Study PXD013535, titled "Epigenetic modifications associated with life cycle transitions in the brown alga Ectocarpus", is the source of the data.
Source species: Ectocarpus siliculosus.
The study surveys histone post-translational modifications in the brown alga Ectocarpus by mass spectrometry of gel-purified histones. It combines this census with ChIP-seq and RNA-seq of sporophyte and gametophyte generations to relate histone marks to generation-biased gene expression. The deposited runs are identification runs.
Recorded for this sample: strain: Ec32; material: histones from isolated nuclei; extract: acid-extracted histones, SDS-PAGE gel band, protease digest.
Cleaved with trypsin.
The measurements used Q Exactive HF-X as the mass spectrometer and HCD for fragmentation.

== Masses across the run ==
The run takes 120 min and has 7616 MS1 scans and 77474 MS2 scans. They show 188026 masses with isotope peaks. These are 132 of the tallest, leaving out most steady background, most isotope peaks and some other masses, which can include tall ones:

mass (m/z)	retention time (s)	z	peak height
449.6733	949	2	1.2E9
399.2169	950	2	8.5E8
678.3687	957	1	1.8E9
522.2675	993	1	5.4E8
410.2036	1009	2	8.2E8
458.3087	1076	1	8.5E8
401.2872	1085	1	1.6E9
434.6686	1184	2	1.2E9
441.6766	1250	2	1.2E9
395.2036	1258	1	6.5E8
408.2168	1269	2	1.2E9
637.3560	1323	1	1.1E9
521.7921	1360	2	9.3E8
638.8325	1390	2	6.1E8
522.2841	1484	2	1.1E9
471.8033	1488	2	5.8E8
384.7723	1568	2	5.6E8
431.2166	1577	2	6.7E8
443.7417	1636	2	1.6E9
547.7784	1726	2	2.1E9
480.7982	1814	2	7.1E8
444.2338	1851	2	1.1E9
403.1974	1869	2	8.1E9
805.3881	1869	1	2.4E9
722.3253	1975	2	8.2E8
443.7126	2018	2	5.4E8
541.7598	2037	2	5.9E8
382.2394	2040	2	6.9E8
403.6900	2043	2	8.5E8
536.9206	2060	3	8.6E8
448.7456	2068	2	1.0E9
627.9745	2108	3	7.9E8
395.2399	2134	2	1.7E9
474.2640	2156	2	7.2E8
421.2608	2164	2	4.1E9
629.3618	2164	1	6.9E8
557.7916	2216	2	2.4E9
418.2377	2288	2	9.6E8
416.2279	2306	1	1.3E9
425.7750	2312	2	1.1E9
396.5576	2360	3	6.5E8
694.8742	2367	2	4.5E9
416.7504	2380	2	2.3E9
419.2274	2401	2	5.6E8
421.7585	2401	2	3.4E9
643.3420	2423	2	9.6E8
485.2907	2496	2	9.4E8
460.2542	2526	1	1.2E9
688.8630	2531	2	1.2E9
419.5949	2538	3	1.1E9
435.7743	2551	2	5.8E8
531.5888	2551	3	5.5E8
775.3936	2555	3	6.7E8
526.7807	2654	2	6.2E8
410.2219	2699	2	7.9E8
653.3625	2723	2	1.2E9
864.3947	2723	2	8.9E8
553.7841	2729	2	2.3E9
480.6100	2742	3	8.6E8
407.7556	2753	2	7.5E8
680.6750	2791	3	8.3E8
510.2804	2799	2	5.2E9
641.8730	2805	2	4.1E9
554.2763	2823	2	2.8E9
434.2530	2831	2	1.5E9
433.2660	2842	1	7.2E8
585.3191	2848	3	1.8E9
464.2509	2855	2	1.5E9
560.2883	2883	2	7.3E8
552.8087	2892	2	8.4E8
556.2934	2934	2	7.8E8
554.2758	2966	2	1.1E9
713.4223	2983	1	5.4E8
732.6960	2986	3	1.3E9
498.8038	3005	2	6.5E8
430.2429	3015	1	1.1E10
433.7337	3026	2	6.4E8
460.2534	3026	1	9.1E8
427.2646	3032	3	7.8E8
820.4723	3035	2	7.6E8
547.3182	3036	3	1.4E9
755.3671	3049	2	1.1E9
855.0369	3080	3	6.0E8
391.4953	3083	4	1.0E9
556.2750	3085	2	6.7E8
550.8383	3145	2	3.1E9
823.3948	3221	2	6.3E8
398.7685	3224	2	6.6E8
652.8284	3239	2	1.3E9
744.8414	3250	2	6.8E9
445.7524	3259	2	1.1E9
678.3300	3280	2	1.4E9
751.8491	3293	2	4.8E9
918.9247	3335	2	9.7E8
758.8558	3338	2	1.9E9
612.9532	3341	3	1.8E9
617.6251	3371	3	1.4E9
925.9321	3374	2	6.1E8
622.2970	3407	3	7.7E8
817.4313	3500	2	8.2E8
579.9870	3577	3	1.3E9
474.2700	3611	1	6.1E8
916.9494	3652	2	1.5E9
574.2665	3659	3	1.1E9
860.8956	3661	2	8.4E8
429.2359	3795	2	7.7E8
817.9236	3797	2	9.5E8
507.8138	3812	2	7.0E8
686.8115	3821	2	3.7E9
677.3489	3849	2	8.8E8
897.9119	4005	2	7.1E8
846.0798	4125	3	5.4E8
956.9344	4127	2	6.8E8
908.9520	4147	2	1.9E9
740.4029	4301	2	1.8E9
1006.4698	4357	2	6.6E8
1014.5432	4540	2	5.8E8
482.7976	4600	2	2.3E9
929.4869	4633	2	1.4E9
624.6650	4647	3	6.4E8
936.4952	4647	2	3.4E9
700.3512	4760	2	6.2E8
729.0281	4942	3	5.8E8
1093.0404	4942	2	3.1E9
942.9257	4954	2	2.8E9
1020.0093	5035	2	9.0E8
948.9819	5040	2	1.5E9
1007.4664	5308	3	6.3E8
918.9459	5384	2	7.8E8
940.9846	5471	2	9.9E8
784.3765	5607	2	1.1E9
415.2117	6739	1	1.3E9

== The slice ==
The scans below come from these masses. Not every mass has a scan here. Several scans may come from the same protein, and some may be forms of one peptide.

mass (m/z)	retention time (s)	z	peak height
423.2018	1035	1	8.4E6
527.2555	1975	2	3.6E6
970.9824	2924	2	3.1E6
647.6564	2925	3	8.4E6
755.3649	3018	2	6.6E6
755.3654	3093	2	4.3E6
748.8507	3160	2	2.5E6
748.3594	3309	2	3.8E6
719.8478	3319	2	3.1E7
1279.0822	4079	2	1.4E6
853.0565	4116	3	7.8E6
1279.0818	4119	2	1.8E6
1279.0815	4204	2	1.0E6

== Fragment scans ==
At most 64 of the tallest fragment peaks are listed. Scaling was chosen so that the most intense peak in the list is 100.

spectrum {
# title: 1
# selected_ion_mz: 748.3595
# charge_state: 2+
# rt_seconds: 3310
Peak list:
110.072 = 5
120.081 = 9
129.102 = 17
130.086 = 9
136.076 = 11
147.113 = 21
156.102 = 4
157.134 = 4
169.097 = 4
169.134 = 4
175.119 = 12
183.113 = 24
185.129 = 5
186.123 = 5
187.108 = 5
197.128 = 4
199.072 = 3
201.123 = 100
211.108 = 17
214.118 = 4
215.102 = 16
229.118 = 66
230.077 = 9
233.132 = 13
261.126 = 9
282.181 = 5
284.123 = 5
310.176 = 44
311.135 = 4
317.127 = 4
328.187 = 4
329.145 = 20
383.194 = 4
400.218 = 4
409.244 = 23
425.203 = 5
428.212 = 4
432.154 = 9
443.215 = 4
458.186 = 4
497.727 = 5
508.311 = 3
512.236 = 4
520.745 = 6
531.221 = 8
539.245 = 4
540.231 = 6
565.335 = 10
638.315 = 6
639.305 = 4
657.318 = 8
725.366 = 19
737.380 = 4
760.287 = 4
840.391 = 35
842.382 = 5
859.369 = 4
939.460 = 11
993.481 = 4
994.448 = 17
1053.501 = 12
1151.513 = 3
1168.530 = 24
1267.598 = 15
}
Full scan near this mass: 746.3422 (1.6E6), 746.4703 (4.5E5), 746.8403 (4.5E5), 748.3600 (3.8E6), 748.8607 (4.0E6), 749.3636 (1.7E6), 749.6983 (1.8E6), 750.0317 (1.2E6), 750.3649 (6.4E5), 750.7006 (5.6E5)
Assignments: 201.123 (a(2)), 229.118 (b(2)), 310.176 (y(2)), 840.391 (y(7)), 1168.530 (y(10)), 409.244 (y(3)), 147.113 (y(1)), 329.145 (int. VDN), 725.366 (y(6)), 211.108 (b(2)-H2O), 129.102 (y(1)-H2O), 215.102 (int. VD), 1267.598 (y(11)), 1053.501 (y(9)), 939.460 (y(8)), 136.076 (imm Y), 565.335 (y(5)), 432.154 (int. VDC(cam)G), 130.086 (y(1)-NH3), 230.077 (int. DN), 638.315 (b(6)-H2O), 540.231 (b(5)-NH3), 186.123 (int. NV-CO), 187.108 (int. VD-CO), 425.203 (b(4)-H2O), 443.215 (b(4)), 317.127 (int. C(cam)GV), 328.187 (b(3)), 539.245 (b(5)-H2O), 428.212 (int. VVDN), 214.118 (int. NV), 1151.513 (y(10)-NH3), 508.311 (y(4))
Peptide call: EVVDNVDC(cam)GVVYK (near certain, 99%)

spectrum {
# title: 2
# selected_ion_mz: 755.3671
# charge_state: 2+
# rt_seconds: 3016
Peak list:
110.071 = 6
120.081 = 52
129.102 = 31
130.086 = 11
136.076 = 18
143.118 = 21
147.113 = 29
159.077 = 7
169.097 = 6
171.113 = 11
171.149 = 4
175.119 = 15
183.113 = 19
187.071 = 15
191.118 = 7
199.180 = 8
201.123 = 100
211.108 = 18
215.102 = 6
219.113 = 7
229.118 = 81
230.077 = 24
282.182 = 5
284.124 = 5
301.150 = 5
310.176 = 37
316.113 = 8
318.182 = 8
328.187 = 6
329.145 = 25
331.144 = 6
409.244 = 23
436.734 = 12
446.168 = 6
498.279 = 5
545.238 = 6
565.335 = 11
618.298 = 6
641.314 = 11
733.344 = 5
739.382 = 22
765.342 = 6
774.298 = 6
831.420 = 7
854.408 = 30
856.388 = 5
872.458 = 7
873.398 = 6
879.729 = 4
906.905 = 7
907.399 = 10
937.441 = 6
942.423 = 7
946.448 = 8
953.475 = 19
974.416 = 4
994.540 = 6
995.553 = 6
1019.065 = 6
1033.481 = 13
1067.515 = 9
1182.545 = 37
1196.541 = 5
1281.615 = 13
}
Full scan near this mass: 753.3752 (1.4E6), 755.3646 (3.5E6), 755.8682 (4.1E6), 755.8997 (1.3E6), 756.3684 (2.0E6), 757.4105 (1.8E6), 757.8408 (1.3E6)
Compared with scan 1, this peptide measures about 14.02 Da heavier. The peaks in common include scan 1's b(2), b(3), y(1), y(2), y(3) and y(5). Shifted by that mass: that scan's y(6) to 739.382, y(7) to 854.408, y(8) to 953.475, y(9) to 1067.515, y(10) to 1182.545.
Assignments: 201.123 (a(2)), 229.118 (b(2)), 1182.545 (y(10)), 310.176 (y(2)), 129.102 (y(1)-H2O), 854.408 (y(7)), 147.113 (y(1)), 329.145 (int. VDN), 230.077 (int. DN), 409.244 (y(3)), 739.382 (y(6)), 953.475 (y(8)), 136.076 (imm Y), 211.108 (b(2)-H2O), 1281.615 (y(11)), 641.314 (y(11)(2+)), 130.086 (y(1)-NH3), 565.335 (y(5)), 1067.515 (y(9)), 215.102 (int. VD), 446.168 (int. VDC(pam)G), 328.187 (b(3)), 331.144 (int. C(pam)GV)
Peptide call: EVVDNVDC(pam)GVVYK (very likely, 90%)

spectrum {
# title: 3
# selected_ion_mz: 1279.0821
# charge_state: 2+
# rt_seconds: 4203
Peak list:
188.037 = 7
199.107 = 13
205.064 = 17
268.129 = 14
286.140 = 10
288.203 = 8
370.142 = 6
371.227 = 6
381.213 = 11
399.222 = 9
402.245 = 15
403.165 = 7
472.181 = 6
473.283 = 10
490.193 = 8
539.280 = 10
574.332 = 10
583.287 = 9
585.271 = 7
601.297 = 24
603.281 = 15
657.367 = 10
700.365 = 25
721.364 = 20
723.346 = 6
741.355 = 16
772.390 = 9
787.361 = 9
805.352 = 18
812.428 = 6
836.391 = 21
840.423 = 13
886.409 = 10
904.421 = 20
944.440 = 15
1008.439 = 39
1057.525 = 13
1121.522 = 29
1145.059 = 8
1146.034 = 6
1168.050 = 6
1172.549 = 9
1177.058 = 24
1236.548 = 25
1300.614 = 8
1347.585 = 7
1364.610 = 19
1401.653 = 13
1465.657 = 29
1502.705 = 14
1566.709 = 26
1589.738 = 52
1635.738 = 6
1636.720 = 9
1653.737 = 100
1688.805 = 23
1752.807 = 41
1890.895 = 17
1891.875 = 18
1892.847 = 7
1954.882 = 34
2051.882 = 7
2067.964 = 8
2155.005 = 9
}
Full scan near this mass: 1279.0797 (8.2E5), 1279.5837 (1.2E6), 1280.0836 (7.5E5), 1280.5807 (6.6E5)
Assignments: 1653.737 (y(15)), 1589.738 (y(15)-CH4SO), 1752.807 (y(16)), 1008.439 (y(9)), 1465.657 (y(13)), 1121.522 (y(10)), 1566.709 (y(14)), 1236.548 (y(11)), 1688.805 (y(16)-CH4SO), 836.391 (y(7)), 904.421 (b(8)), 721.364 (y(6)), 1364.610 (y(12)), 805.352 (b(7)), 402.245 (y(3)), 944.440 (y(9)-CH4SO), 268.129 (int. PTS-H2O), 1502.705 (y(14)-CH4SO), 1057.525 (y(10)-CH4SO), 1401.653 (y(13)-CH4SO), 199.107 (int. PT), 473.283 (y(4)), 286.140 (int. PTS), 574.332 (y(5)), 886.409 (b(8)-H2O), 657.367 (y(6)-CH4SO), 1636.720 (y(15)-NH3), 1172.549 (y(11)-CH4SO), 399.222 (int. PTSL), 772.390 (y(7)-CH4SO), 288.203 (y(2)), 1300.614 (y(12)-CH4SO), 1347.585 (y(12)-NH3), 1635.738 (y(15)-H2O)
Peptide call: GMPTSLW(diox)VSTTQDLGDDM(ox)TANLR (likely, 75%); alternatively GM(diox)PTSLWVSTTQDLGDDM(ox)TANLR (long shot, 15%)

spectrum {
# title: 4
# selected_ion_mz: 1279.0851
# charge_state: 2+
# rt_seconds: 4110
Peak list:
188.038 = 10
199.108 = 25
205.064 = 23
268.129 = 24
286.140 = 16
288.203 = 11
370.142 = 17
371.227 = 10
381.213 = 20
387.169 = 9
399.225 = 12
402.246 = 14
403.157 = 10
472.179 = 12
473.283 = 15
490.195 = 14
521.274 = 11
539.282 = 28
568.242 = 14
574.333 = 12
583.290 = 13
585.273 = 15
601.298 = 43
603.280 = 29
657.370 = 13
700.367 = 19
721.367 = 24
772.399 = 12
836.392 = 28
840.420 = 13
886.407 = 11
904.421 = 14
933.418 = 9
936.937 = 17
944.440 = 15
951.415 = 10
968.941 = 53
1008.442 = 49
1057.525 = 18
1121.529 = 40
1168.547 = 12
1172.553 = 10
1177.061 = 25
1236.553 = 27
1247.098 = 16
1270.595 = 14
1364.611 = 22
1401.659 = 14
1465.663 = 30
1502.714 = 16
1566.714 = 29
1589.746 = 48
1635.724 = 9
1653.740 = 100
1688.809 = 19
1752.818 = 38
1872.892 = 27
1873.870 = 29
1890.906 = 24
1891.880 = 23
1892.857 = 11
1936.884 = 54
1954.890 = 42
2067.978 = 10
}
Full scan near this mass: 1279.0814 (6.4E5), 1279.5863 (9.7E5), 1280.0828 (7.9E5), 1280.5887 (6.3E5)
Assignments: 1653.740 (y(15)), 1008.442 (y(9)), 1589.746 (y(15)-CH4SO), 1121.529 (y(10)), 1752.818 (y(16)), 1465.663 (y(13)), 1566.714 (y(14)), 836.392 (y(7)), 1236.553 (y(11)), 721.367 (y(6)), 268.129 (int. PTS-H2O), 1364.611 (y(12)), 1688.809 (y(16)-CH4SO), 1057.525 (y(10)-CH4SO), 1502.714 (y(14)-CH4SO), 286.140 (int. PTS), 473.283 (y(4)), 944.440 (y(9)-CH4SO), 1401.659 (y(13)-CH4SO), 904.421 (b(8)), 402.246 (y(3)), 657.370 (y(6)-CH4SO), 772.399 (y(7)-CH4SO), 399.225 (int. PTSL), 574.333 (y(5)), 886.407 (b(8)-H2O), 288.203 (y(2)), 951.415 (y(8)), 1172.553 (y(11)-CH4SO), 1635.724 (y(15)-H2O), 933.418 (y(8)-H2O), 387.169 (b(4))
Peptide call: GMPTSLW(diox)VSTTQDLGDDM(ox)TANLR (very likely, 85%)

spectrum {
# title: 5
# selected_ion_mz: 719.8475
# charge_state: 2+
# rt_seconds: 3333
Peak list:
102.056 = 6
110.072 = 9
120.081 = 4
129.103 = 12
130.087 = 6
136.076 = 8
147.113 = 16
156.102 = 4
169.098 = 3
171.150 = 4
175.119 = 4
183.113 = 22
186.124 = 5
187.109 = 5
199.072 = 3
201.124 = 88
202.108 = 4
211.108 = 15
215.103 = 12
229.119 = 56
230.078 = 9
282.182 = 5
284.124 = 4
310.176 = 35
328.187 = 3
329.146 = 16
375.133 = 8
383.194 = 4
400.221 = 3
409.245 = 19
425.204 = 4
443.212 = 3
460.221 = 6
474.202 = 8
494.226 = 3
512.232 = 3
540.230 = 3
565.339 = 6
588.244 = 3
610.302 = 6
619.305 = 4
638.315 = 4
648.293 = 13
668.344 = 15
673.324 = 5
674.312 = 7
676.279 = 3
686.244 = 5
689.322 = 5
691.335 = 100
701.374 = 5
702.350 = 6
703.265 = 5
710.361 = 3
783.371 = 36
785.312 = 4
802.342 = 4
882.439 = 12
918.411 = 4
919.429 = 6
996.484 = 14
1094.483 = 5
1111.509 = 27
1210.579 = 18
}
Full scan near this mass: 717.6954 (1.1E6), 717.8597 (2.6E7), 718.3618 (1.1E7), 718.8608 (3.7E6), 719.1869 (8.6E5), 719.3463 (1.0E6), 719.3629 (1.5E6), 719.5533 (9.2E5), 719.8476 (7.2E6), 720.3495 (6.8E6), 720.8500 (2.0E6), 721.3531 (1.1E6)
Compared with scan 1, the neutral mass is about 57.02 Da lighter. The peaks in common include that scan's b(2), b(3), b(4), y(1), y(2), y(3) and y(5). Moved by the same mass: that scan's y(6) to 668.344, y(7) to 783.371, y(8) to 882.439, y(9) to 996.484, y(10) to 1111.509.
Assignments: 201.124 (a(2)), 229.119 (b(2)), 783.371 (y(7)), 310.176 (y(2)), 1111.509 (y(10)), 409.245 (y(3)), 1210.579 (y(11)), 147.113 (y(1)), 329.146 (int. VDN), 211.108 (b(2)-H2O), 668.344 (y(6)), 996.484 (y(9)), 129.103 (y(1)-H2O), 882.439 (y(8)), 215.103 (int. VD), 230.078 (int. DN), 375.133 (int. VDCG), 136.076 (imm Y), 130.087 (y(1)-NH3), 565.339 (y(5)), 102.056 (a(1)), 1094.483 (y(10)-NH3), 187.109 (int. VD-CO), 638.315 (b(6)-H2O), 425.204 (b(4)-H2O), 328.187 (b(3)), 540.230 (b(5)-NH3), 443.212 (b(4))
Peptide call: EVVDNVDCGVVYK (near certain, 99%)

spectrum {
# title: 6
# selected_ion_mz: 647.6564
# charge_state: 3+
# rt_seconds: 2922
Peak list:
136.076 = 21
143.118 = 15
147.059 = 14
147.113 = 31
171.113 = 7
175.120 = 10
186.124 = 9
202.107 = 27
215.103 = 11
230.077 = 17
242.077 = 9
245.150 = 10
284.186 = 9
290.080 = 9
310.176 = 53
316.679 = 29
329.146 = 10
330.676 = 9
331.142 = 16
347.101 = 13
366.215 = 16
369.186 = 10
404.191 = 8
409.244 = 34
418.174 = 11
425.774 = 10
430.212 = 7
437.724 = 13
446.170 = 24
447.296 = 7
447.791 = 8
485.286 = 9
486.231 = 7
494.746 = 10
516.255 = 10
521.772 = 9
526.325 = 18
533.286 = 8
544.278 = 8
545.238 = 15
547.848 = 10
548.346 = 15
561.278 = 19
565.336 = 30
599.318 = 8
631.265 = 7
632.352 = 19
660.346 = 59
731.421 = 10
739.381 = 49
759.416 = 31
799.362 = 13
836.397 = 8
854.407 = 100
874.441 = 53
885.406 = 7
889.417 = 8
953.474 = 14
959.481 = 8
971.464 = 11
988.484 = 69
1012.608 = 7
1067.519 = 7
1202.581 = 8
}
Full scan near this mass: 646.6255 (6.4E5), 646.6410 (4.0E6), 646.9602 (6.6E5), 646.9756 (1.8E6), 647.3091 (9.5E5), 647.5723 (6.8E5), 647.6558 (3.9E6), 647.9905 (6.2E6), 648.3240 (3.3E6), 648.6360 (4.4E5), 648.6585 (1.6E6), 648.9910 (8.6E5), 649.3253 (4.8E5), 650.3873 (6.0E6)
Relative to scan 2, the neutral mass is about 431.23 Da heavier. Recurring here: that scan's y(1), y(2), y(3), y(5), y(6), y(7), y(8) and y(9). Moved by the same mass: that scan's b(2) to 660.346 (b(5) here), b(3) to 759.416 (b(6) here).
Assignments: 854.407 (y(7)), 988.484 (b(8)), 660.346 (b(5)), 874.441 (b(7)), 310.176 (y(2)), 739.381 (y(6)), 409.244 (y(3)), 759.416 (b(6)), 147.113 (y(1)), 565.336 (y(5)), 446.170 (int. VDC(pam)G), 136.076 (imm Y), 561.278 (b(4)), 632.352 (a(5)), 230.077 (int. DN), 331.142 (int. C(pam)GV), 953.474 (y(8)), 347.101 (int. DC(pam)G), 437.724 (b(7)(2+)), 215.103 (int. VD), 971.464 (b(8)-NH3), 731.421 (a(6)), 494.746 (b(8)(2+)), 329.146 (int. VDN), 290.080 (int. DC(pam)), 330.676 (b(5)(2+)), 836.397 (y(7)-H2O), 544.278 (b(9)(2+)), 533.286 (a(4)), 889.417 (b(15)-NH3(2+)), 1202.581 (b(10)), 486.231 (b(8)-NH3(2+)), 1067.519 (y(9)), 430.212 (int. C(pam)GVV)
Peptide call: FQREVVDNVDC(pam)GVVYK (very likely, 90%)

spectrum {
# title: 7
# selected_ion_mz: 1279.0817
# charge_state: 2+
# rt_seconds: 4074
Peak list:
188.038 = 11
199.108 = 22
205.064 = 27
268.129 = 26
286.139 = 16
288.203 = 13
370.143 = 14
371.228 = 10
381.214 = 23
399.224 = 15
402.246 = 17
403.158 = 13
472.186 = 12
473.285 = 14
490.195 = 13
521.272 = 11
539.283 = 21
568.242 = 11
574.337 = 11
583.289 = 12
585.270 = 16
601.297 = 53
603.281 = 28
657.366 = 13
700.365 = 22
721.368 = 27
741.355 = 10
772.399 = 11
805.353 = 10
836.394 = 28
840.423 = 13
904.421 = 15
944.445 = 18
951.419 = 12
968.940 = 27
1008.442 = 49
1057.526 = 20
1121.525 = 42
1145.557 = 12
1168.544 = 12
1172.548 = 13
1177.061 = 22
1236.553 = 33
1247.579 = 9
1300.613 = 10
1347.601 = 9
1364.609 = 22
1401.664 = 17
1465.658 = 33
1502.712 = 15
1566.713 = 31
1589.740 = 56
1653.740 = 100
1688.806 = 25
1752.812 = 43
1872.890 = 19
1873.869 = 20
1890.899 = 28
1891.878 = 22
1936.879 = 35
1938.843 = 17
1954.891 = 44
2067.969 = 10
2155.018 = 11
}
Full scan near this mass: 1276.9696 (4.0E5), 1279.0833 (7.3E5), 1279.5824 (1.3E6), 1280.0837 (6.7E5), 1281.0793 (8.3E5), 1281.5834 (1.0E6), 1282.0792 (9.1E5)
The same precursor as scan 4. The peaks in common include that scan's y(9), y(10), y(11), y(12), y(13), y(14), y(15) and y(16).
Assignments: 1653.740 (y(15)), 1589.740 (y(15)-CH4SO), 1008.442 (y(9)), 1752.812 (y(16)), 1121.525 (y(10)), 1465.658 (y(13)), 1236.553 (y(11)), 1566.713 (y(14)), 836.394 (y(7)), 721.368 (y(6)), 268.129 (int. PTS-H2O), 1688.806 (y(16)-CH4SO), 199.108 (int. PT), 1364.609 (y(12)), 1057.526 (y(10)-CH4SO), 944.445 (y(9)-CH4SO), 402.246 (y(3)), 1401.664 (y(13)-CH4SO), 286.139 (int. PTS), 399.224 (int. PTSL), 904.421 (b(8)), 1502.712 (y(14)-CH4SO), 473.285 (y(4)), 1172.548 (y(11)-CH4SO), 657.366 (y(6)-CH4SO), 288.203 (y(2)), 951.419 (y(8)), 772.399 (y(7)-CH4SO), 574.337 (y(5)), 805.353 (b(7)), 1300.613 (y(12)-CH4SO)
Peptide call: GMPTSLW(diox)VSTTQDLGDDM(ox)TANLR (likely, 70%); alternatively GM(diox)PTSLWVSTTQDLGDDM(ox)TANLR (long shot, 15%)

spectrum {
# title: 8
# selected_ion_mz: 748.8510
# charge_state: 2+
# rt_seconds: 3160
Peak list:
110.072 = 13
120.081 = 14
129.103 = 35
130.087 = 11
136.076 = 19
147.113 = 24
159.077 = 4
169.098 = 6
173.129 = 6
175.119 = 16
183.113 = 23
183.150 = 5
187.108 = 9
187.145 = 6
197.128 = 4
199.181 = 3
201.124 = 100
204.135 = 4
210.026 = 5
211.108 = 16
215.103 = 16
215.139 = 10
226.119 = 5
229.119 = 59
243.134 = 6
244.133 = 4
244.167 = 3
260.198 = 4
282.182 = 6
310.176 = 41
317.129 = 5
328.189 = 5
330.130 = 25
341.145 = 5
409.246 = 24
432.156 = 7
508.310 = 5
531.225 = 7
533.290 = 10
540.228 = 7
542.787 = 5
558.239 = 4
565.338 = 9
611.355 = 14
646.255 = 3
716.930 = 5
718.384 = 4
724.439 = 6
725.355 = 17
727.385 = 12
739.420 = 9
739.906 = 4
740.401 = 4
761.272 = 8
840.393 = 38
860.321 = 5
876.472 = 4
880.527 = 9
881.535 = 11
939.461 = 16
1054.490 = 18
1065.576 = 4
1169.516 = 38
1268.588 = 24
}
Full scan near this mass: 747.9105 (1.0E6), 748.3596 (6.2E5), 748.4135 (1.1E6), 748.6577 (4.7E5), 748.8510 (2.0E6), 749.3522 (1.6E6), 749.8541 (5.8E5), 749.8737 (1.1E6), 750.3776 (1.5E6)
Compared with scan 1, this peptide measures about 0.98 Da heavier. Recurring here: that scan's b(3), y(1), y(2), y(3), y(4), y(5), y(7) and y(8). Moved by the same mass: that scan's y(9) to 1054.490, y(10) to 1169.516, y(11) to 1268.588.
Assignments: 201.124 (a(2)), 229.119 (b(2)), 310.176 (y(2)), 1169.516 (y(10)), 840.393 (y(7)), 129.103 (y(1)-H2O), 330.130 (int. VDN(deam)), 409.246 (y(3)), 147.113 (y(1)), 1268.588 (y(11)), 136.076 (imm Y), 1054.490 (y(9)), 939.461 (y(8)), 211.108 (b(2)-H2O), 215.103 (int. VD), 130.087 (y(1)-NH3), 187.108 (int. VD-CO), 565.338 (y(5)), 432.156 (int. VDC(cam)G), 540.228 (b(5)-H2O), 317.129 (int. C(cam)GV), 328.189 (b(3)), 508.310 (y(4)), 558.239 (b(5))
Peptide call: EVVDN(deam)VDC(cam)GVVYK (near certain, 99%)

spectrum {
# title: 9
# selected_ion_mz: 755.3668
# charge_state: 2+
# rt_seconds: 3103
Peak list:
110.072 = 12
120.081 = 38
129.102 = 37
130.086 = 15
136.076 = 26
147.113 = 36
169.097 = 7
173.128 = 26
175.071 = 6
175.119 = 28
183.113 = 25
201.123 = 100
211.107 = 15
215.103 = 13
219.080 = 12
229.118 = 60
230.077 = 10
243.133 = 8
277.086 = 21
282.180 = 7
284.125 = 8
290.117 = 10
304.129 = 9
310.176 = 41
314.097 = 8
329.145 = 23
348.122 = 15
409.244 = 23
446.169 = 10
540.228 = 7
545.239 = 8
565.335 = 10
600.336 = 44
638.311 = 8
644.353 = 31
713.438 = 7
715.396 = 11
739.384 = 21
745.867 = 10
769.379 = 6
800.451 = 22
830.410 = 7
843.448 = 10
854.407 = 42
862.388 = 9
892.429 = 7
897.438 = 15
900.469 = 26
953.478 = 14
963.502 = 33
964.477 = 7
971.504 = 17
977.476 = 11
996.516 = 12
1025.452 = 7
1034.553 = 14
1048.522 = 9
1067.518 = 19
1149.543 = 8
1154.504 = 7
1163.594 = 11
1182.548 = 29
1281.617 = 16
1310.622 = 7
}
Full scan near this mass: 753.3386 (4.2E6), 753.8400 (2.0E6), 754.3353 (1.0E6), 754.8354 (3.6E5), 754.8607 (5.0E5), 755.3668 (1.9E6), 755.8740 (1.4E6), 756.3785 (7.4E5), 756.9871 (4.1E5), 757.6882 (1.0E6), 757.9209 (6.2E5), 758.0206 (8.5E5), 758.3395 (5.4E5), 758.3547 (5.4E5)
The same precursor as scan 2. Recurring here: that scan's y(3), y(5), y(6), y(7), y(8), y(9), y(10) and y(11).
Assignments: 201.123 (a(2)), 229.118 (b(2)), 854.407 (y(7)), 310.176 (y(2)), 129.102 (y(1)-H2O), 147.113 (y(1)), 1182.548 (y(10)), 136.076 (imm Y), 329.145 (int. VDN), 409.244 (y(3)), 739.384 (y(6)), 1067.518 (y(9)), 1281.617 (y(11)), 211.107 (b(2)-H2O), 130.086 (y(1)-NH3), 953.478 (y(8)), 215.103 (int. VD), 565.335 (y(5)), 446.169 (int. VDC(pam)G), 230.077 (int. DN), 638.311 (b(6)-H2O), 540.228 (b(5)-NH3)
Peptide call: EVVDNVDC(pam)GVVYK (very likely, 90%)

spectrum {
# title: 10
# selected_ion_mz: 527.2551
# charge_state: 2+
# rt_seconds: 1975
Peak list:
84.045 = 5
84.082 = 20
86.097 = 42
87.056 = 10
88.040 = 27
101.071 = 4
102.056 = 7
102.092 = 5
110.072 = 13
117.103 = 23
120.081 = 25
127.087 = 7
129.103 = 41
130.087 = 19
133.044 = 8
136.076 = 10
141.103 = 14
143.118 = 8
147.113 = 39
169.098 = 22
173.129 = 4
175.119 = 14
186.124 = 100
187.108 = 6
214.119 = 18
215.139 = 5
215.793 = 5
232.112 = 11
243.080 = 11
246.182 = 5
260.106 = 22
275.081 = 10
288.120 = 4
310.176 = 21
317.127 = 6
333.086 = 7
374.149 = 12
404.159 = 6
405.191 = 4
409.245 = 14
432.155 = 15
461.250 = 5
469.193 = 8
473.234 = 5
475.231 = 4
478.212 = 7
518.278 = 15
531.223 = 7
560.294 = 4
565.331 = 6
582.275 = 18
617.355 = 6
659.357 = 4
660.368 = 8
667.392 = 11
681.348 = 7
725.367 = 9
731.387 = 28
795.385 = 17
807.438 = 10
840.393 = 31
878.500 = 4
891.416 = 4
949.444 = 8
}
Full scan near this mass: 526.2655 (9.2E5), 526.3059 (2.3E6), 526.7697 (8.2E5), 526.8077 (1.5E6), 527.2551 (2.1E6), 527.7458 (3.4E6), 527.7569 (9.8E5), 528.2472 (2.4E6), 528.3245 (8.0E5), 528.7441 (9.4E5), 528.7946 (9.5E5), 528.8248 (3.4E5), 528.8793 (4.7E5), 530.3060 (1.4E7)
Compared with scan 5, the neutral mass is about 385.18 Da lighter. Recurring here: scan 5's y(1), y(2), y(3) and y(5).
Assignments: 186.124 (a(2)), 129.103 (y(1)-H2O), 147.113 (y(1)), 840.393 (y(7)), 88.040 (imm D), 310.176 (y(2)), 84.082 (imm K-NH3), 130.087 (y(1)-NH3), 214.119 (b(2)), 432.155 (int. VDC(cam)G), 409.245 (y(3)), 87.056 (a(1)), 136.076 (imm Y), 725.367 (y(6)), 133.044 (imm C(cam)), 333.086 (int. DC(cam)G), 565.331 (y(5)), 317.127 (int. C(cam)GV)
Peptide call: NVDC(cam)GVVYK (near certain, 99%)

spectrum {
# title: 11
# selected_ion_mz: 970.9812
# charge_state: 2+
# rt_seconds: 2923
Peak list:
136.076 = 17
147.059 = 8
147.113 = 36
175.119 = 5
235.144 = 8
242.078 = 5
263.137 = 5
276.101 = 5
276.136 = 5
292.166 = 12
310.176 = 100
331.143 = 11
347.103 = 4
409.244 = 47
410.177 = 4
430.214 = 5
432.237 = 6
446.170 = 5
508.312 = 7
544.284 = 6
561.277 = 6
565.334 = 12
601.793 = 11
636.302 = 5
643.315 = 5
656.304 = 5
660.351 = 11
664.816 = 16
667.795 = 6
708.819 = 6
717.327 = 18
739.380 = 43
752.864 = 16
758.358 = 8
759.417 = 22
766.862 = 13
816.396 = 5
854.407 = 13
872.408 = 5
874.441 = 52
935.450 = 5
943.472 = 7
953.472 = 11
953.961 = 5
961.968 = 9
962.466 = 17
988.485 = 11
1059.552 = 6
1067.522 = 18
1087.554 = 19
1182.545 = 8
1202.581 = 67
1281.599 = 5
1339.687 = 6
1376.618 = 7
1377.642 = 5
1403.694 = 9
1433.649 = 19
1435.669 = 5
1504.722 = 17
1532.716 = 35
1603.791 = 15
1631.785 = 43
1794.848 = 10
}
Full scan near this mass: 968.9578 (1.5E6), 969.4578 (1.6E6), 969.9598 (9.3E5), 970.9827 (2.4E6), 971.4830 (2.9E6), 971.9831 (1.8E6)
The same neutral mass as scan 6, at another charge and at about the same time. Recurring here: that scan's y(1), y(2), y(3), y(5), y(6), y(7), y(8) and y(9).
Assignments: 310.176 (y(2)), 1202.581 (b(10)), 874.441 (b(7)), 409.244 (y(3)), 1631.785 (b(14)), 739.380 (y(6)), 147.113 (y(1)), 1532.716 (b(13)), 759.417 (b(6)), 1433.649 (b(12)), 1087.554 (b(9)), 717.327 (b(12)(2+)), 1067.522 (y(9)), 136.076 (imm Y), 1504.722 (a(13)), 962.466 (p-NH3(2+)), 1603.791 (a(14)), 766.862 (b(13)(2+)), 854.407 (y(7)), 292.166 (y(2)-H2O), 565.334 (y(5)), 660.351 (b(5)), 988.485 (b(8)), 331.143 (int. C(pam)GV), 601.793 (b(10)(2+)), 953.472 (y(8)), 1794.848 (b(15)), 961.968 (p-H2O(2+)), 235.144 (int. VY-CO), 1182.545 (y(10)), 1376.618 (b(11)), 508.312 (y(4)), 432.237 (b(3)), 1059.552 (a(9)), 561.277 (b(4)), 544.284 (b(9)(2+)), 708.819 (b(12)-NH3(2+)), 263.137 (int. VY), 446.170 (int. VDC(pam)G), 816.396 (b(14)(2+)), 430.214 (int. C(pam)GVV), 276.136 (b(2)), 643.315 (b(5)-NH3), 347.103 (int. DC(pam)G)
Peptide call: FQREVVDNVDC(pam)GVVYK (very likely, 90%)

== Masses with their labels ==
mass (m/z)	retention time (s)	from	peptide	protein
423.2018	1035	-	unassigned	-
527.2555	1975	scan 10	NVDC(cam)GVVYK	Adhesin domain-containing protein (D8LJ91)
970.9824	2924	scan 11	FQREVVDNVDC(pam)GVVYK	Adhesin domain-containing protein (D8LJ91)
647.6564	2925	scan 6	FQREVVDNVDC(pam)GVVYK	Adhesin domain-containing protein (D8LJ91)
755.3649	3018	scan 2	EVVDNVDC(pam)GVVYK	Adhesin domain-containing protein (D8LJ91)
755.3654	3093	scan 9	EVVDNVDC(pam)GVVYK	Adhesin domain-containing protein (D8LJ91)
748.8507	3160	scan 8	EVVDN(deam)VDC(cam)GVVYK	Adhesin domain-containing protein (D8LJ91)
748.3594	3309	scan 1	EVVDNVDC(cam)GVVYK	Adhesin domain-containing protein (D8LJ91)
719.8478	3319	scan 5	EVVDNVDCGVVYK	Adhesin domain-containing protein (D8LJ91)
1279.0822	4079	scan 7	GMPTSLW(diox)VSTTQDLGDDM(ox)TANLR (site uncertain)	Adhesin domain-containing protein (D8LJ91)
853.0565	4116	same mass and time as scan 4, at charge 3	GMPTSLW(diox)VSTTQDLGDDM(ox)TANLR	Adhesin domain-containing protein (D8LJ91)
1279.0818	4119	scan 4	GMPTSLW(diox)VSTTQDLGDDM(ox)TANLR	Adhesin domain-containing protein (D8LJ91)
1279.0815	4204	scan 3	GMPTSLW(diox)VSTTQDLGDDM(ox)TANLR (site uncertain)	Adhesin domain-containing protein (D8LJ91)

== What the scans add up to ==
- Scans 1, 2, 3, 4, 5, 6, 7, 8, 9, 10 and 11: 4 peptides of Adhesin domain-containing protein (Esi_0024_0144, D8LJ91). These scans cover residues 78-93 and 99-121 of its 292 residues.